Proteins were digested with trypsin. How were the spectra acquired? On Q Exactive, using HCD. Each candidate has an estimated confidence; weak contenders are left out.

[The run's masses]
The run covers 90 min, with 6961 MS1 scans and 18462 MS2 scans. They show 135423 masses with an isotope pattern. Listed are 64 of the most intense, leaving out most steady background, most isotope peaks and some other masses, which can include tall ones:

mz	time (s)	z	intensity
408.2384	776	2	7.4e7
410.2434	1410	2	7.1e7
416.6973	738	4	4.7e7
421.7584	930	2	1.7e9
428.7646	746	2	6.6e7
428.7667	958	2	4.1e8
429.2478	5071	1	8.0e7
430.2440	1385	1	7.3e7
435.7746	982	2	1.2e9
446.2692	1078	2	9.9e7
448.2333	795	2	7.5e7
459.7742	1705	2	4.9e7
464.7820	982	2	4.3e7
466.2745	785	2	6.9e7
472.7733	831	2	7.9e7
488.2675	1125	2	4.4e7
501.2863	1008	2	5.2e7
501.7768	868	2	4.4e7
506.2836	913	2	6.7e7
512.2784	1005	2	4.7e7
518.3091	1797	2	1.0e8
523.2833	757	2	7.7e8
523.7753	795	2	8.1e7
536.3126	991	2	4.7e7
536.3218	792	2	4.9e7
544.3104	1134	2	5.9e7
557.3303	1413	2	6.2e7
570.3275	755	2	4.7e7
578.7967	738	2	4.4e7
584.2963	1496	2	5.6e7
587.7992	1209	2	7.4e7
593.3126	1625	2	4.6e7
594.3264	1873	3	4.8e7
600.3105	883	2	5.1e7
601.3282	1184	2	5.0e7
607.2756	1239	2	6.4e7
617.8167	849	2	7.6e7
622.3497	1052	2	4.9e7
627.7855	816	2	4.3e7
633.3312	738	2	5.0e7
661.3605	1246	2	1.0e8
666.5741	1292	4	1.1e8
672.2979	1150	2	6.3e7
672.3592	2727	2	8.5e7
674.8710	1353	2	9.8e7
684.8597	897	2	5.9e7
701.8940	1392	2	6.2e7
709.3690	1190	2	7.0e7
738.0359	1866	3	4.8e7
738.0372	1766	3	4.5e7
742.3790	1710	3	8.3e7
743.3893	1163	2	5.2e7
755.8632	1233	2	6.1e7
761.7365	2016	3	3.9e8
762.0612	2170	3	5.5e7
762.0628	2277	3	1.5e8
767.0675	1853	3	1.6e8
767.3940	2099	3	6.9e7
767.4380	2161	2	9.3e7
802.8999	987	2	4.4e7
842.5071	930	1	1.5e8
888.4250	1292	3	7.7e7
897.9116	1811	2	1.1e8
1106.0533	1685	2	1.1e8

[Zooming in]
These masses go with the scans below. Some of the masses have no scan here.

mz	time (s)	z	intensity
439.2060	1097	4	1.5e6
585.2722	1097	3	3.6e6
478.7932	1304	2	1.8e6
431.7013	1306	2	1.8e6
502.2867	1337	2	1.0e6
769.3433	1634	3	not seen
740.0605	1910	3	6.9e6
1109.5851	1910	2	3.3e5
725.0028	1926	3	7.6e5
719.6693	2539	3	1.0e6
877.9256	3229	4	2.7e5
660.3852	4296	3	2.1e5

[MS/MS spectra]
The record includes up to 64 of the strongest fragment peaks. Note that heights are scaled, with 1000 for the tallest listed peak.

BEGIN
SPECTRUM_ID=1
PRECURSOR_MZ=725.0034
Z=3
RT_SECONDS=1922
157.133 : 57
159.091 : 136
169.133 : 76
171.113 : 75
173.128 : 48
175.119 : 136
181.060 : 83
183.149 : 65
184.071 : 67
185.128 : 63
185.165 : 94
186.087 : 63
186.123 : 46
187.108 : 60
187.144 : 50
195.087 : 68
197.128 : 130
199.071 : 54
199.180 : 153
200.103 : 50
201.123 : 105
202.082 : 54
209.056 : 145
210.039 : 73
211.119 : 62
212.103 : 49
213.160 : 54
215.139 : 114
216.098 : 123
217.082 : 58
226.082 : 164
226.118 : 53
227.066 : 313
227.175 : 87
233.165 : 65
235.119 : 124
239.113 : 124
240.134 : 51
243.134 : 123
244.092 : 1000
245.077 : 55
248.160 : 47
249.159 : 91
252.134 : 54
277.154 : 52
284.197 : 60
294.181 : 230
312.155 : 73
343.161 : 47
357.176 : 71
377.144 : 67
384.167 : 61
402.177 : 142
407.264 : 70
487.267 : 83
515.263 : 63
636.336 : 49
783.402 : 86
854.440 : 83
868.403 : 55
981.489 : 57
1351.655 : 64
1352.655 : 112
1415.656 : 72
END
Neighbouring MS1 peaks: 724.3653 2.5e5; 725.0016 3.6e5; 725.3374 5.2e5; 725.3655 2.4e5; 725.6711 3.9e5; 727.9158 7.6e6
Shortlist:
  DQIYTHPTM(ox)SEAFNDLFK (weak, 55%)
  DQIYTHPTMSESFNDLFK (very weak, 35%)
Different peptides fit this precursor.
Matched peaks for the first candidate: y2 at 294.181 | y3 at 407.264 | y5 at 636.336 | y6 at 783.402 | y7 at 854.440 | y12 at 1415.656 | b2 at 244.092 | b3 at 357.176 | y2-17 at 277.154 | y12-64 at 1351.655 | b2-18 at 226.082 | b2-17 at 227.066 | a2 at 216.098 | internal-NDL at 343.161 | internal-FND at 377.144 | internal-YTH-18 at 384.167 | internal-YTH at 402.177 | internal-IYTH at 515.263

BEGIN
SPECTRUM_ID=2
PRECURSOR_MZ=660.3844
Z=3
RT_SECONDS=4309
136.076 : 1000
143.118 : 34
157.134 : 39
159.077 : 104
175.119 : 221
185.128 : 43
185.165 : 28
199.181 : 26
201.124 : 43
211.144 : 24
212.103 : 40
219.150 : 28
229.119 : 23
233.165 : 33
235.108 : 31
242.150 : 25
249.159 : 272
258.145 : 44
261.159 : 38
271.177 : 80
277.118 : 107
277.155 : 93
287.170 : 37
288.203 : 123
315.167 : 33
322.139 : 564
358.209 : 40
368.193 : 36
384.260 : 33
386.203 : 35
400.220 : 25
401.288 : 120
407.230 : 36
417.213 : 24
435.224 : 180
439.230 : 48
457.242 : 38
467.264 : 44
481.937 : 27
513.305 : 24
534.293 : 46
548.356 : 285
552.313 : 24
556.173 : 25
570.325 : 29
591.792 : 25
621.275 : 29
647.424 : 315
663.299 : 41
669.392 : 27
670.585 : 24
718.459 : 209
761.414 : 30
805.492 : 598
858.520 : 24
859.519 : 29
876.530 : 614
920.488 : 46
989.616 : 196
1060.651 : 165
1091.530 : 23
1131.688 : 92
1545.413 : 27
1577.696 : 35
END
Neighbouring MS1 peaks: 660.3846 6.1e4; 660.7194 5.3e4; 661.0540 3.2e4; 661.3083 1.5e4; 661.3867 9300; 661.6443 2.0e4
Shortlist:
  SAYIVGSGLAALASAVFLIR (very strong, 99%)
Matched peaks: y1 at 175.119 | y2 at 288.203 | y3 at 401.288 | y4 at 548.356 | y5 at 647.424 | y6 at 718.459 | y7 at 805.492 | y8 at 876.530 | y9 at 989.616 | y10 at 1060.651 | y11 at 1131.688 | b2 at 159.077 | b3 at 322.139 | b4 at 435.224 | b5 at 534.293 | y2-17 at 271.177 | y3-17 at 384.260 | y8-18 at 858.520 | b4-18 at 417.213 | a4 at 407.230 | internal-LA-28 at 157.134 | internal-LA at 185.128 | internal-FL-28 at 233.165 | internal-AY at 235.108 | internal-GLA at 242.150 | internal-YI-28 at 249.159 | internal-SGL at 258.145 | internal-FL at 261.159 | internal-YI at 277.155 | internal-GSGL at 315.167 | immonium Y at 136.076

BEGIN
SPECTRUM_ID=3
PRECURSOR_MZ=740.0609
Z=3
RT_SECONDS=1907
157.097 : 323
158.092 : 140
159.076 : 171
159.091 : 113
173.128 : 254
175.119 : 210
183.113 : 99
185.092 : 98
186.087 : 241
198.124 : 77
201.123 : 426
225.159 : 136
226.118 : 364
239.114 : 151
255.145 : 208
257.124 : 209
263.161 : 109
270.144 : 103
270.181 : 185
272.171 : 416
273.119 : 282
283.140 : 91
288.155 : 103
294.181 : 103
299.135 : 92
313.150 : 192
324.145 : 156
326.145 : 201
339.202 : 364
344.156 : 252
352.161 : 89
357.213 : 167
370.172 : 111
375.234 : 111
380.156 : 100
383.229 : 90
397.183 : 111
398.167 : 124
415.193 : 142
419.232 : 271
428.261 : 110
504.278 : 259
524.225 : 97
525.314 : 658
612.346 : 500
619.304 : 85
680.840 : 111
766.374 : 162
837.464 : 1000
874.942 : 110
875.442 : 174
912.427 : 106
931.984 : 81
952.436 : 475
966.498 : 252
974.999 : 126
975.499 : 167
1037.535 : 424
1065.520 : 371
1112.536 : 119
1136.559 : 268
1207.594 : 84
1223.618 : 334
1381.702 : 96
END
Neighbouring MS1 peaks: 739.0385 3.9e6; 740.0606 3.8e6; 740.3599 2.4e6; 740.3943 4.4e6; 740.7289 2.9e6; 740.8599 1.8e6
Shortlist:
  GVISLSLSTHWAEPQSPGVPR (very strong, 99%)
Matched peaks: y1 at 175.119 | y2 at 272.171 | y4 at 428.261 | y5 at 525.314 | y5^2 at 263.161 | y6 at 612.346 | y8 at 837.464 | y8^2 at 419.232 | y9 at 966.498 | y10 at 1037.535 | y11 at 1223.618 | y12^2 at 680.840 | y16^2 at 874.942 | y18^2 at 974.999 | b2 at 157.097 | b3 at 270.181 | b4 at 357.213 | b13 at 1381.702 | y1-17 at 158.092 | y2-17 at 255.145 | y14-17^2 at 766.374 | b4-18 at 339.202 | internal-IS-28 at 173.128 | internal-IS-18 at 183.113 | internal-SP at 185.092 | internal-PQ-28 at 198.124 | internal-IS at 201.123 | internal-PQ at 226.118 | internal-TH at 239.114 | internal-SLS-18 at 270.144 | internal-SLS at 288.155 | internal-PQS at 313.150 | internal-HW at 324.145 | internal-STH at 326.145 | internal-QSPG at 370.172 | internal-HWAE at 524.225 | immonium W at 159.091 | y16^2 isotope at 875.442 | y18^2 isotope at 975.499

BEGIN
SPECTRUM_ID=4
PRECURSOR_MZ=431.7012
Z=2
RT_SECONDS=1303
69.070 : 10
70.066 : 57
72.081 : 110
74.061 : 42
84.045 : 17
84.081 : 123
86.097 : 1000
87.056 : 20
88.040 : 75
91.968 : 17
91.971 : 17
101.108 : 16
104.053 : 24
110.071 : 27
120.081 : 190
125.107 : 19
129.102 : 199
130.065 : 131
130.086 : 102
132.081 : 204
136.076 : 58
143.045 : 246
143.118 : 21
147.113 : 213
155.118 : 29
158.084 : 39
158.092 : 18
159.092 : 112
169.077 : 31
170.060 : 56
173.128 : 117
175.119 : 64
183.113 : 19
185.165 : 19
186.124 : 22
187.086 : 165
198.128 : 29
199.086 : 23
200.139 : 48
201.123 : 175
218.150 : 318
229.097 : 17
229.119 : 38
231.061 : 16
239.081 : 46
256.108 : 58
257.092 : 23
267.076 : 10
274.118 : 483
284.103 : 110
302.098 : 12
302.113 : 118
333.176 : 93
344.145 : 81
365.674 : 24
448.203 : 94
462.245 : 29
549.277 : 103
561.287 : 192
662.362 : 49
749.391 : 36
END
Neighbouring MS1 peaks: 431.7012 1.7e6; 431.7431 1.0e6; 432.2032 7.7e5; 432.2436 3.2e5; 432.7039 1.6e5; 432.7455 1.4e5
Shortlist:
  DWLDDAK (strong, 90%)
Matched peaks: y1 at 147.113 | y2 at 218.150 | y3 at 333.176 | y4 at 448.203 | y5 at 561.287 | b2 at 302.113 | y1-18 at 129.102 | y1-17 at 130.086 | y2-18 at 200.139 | y2-17 at 201.123 | y6-17^2 at 365.674 | b2-18 at 284.103 | a1 at 88.040 | a2 at 274.118 | internal-LD at 229.119 | internal-DD at 231.061 | internal-DDA at 302.098 | internal-LDD at 344.145 | immonium K-17 at 84.081 | immonium L/I at 86.097 | immonium K at 101.108 | immonium W at 159.092

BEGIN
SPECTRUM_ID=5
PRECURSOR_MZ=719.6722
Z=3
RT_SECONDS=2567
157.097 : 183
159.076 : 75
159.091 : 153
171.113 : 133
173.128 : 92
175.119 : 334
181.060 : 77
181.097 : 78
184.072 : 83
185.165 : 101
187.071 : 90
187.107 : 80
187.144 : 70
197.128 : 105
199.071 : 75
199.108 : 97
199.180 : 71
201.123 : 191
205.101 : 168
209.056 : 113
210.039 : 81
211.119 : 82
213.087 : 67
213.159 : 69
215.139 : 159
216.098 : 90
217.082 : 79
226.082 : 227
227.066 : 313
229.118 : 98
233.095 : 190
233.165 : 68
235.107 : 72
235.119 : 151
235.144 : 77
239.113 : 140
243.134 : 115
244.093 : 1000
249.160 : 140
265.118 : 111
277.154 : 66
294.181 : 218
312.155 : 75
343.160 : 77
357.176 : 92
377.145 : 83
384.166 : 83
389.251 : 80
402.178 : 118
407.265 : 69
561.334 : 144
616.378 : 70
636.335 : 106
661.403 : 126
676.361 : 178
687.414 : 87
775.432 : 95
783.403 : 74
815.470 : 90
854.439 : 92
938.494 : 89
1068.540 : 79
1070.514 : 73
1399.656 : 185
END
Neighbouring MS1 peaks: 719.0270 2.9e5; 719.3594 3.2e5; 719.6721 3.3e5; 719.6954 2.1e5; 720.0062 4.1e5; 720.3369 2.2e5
Shortlist:
  DQIYTHPTMSEAFNDLFK (very strong, 99%)
Matched peaks: y2 at 294.181 | y3 at 407.265 | y5 at 636.335 | y6 at 783.403 | y7 at 854.439 | y9 at 1070.514 | y12 at 1399.656 | b2 at 244.093 | b3 at 357.176 | y2-17 at 277.154 | b2-18 at 226.082 | b2-17 at 227.066 | a2 at 216.098 | internal-NDL at 343.160 | internal-FND at 377.145 | internal-YTH-18 at 384.166 | internal-YTH at 402.178

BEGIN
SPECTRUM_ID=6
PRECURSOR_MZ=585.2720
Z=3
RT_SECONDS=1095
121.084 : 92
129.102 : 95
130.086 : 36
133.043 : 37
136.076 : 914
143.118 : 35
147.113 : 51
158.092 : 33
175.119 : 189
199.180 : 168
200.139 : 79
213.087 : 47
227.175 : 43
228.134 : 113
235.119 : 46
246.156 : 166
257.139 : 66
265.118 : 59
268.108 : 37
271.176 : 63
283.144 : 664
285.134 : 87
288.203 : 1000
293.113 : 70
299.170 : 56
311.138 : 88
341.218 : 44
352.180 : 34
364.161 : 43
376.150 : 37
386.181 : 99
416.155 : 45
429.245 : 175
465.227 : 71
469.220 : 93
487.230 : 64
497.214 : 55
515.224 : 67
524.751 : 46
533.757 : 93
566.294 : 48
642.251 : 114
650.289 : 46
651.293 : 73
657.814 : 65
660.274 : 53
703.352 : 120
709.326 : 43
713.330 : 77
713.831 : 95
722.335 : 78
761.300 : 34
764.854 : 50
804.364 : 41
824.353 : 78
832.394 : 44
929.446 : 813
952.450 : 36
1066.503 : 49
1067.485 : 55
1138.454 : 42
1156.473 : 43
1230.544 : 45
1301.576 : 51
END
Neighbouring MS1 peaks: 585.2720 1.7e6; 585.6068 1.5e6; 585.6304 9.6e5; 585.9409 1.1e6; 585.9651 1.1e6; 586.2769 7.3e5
Shortlist:
  FYETFHPEHYDLR (very strong, 99%)
Matched peaks: y1 at 175.119 | y2 at 288.203 | y4 at 566.294 | y5 at 703.352 | y5^2 at 352.180 | y6 at 832.394 | y7 at 929.446 | y7^2 at 465.227 | y8 at 1066.503 | y8^2 at 533.757 | y10^2 at 657.814 | y11^2 at 722.335 | b2 at 311.138 | y1-17 at 158.092 | y2-17 at 271.176 | y8-18^2 at 524.751 | y11-18^2 at 713.330 | a2 at 283.144 | internal-HP at 235.119 | internal-FH-28 at 257.139 | internal-YE-28 at 265.118 | internal-FH at 285.134 | internal-YE at 293.113 | internal-HPE at 364.161 | internal-TFH at 386.181 | internal-HYD at 416.155 | internal-ETFH at 515.224 | internal-PEHYD at 642.251 | immonium Y at 136.076 | y11-18^2 isotope at 713.831

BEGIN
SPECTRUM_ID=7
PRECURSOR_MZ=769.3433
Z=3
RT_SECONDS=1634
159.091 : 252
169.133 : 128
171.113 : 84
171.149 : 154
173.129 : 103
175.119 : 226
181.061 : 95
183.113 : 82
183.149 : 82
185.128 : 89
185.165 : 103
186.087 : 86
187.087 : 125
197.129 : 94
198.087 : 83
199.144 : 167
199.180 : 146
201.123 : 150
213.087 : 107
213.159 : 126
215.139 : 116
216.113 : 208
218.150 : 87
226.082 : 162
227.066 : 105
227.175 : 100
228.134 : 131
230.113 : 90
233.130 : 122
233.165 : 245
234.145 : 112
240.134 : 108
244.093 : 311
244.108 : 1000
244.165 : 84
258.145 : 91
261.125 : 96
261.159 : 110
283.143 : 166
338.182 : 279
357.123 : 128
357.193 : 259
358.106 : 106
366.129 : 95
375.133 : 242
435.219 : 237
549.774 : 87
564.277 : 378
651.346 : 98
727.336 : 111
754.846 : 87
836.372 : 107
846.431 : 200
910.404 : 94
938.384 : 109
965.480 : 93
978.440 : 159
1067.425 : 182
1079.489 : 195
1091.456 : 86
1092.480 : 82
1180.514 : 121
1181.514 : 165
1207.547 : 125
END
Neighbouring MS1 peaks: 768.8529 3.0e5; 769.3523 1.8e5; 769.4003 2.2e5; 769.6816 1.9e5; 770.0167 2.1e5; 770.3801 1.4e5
Shortlist:
  QDMLFYSDVQTGGHYPEYR (very strong, 99%)
Matched peaks: y1 at 175.119 | y2 at 338.182 | y4 at 564.277 | y5 at 727.336 | y8 at 978.440 | y9 at 1079.489 | y10 at 1207.547 | y13^2 at 754.846 | y14^2 at 836.372 | b2 at 244.093 | b3 at 375.133 | b2-18 at 226.082 | b2-17 at 227.066 | b3-18 at 357.123 | b3-17 at 358.106 | internal-YSD at 366.129

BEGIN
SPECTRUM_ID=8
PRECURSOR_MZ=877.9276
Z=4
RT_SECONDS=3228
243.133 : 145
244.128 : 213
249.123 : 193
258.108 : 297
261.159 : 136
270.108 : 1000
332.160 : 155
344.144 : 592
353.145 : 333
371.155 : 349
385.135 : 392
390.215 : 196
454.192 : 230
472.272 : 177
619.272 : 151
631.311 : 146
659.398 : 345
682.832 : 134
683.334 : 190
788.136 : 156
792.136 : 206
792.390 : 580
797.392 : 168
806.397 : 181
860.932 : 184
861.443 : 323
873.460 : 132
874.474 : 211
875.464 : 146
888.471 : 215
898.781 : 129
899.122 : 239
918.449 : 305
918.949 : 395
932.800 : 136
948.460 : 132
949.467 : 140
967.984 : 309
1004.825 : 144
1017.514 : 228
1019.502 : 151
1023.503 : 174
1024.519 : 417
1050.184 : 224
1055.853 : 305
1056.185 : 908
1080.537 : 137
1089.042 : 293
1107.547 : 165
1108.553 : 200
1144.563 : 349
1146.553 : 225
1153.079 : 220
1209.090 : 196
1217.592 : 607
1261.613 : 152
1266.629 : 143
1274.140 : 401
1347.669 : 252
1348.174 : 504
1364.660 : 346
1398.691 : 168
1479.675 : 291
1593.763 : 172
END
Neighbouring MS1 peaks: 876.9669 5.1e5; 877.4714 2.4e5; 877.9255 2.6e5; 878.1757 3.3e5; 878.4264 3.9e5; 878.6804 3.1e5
Shortlist:
  IDDPGDTTFLEQELVDKLDFAEENDRIWGK (very strong, 99%)
Matched peaks: y3 at 390.215 | y5 at 659.398 | y7 at 888.471 | y8 at 1017.514 | y9 at 1146.553 | y10 at 1217.592 | y11 at 1364.660 | y11^2 at 682.832 | y12 at 1479.675 | y14^2 at 860.932 | y15^2 at 918.449 | y16^2 at 967.984 | y17^2 at 1024.519 | y18^2 at 1089.042 | y19^2 at 1153.079 | y21^2 at 1274.140 | y22^2 at 1347.669 | y22^3 at 898.781 | y26^3 at 1023.503 | y27^3 at 1055.853 | y27^4 at 792.136 | b3 at 344.144 | y18-17^2 at 1080.537 | y19-17^2 at 1144.563 | y20-17^2 at 1209.090 | internal-LE at 243.133 | internal-DK at 244.128 | internal-TF at 249.123 | internal-EQ at 258.108 | internal-FL at 261.159 | internal-DPG at 270.108 | internal-PGDT at 371.155 | internal-DDPG at 385.135 | internal-PGDTTF at 619.272 | y11^2 isotope at 683.334 | y27^4 isotope at 792.390 | y22^3 isotope at 899.122 | y15^2 isotope at 918.949 | y27^3 isotope at 1056.185 | y22^2 isotope at 1348.174

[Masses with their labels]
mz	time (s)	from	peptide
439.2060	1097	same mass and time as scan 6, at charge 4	FYETFHPEHYDLR
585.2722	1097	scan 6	FYETFHPEHYDLR
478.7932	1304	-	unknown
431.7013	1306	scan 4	DWLDDAK
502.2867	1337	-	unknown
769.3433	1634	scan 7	QDMLFYSDVQTGGHYPEYR
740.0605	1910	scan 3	GVISLSLSTHWAEPQSPGVPR
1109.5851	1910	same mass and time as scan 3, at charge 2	GVISLSLSTHWAEPQSPGVPR
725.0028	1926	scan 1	DQIYTHPTM(ox)SEAFNDLFK (uncertain)
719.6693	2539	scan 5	DQIYTHPTMSEAFNDLFK
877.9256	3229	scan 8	IDDPGDTTFLEQELVDKLDFAEENDRIWGK
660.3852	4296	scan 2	SAYIVGSGLAALASAVFLIR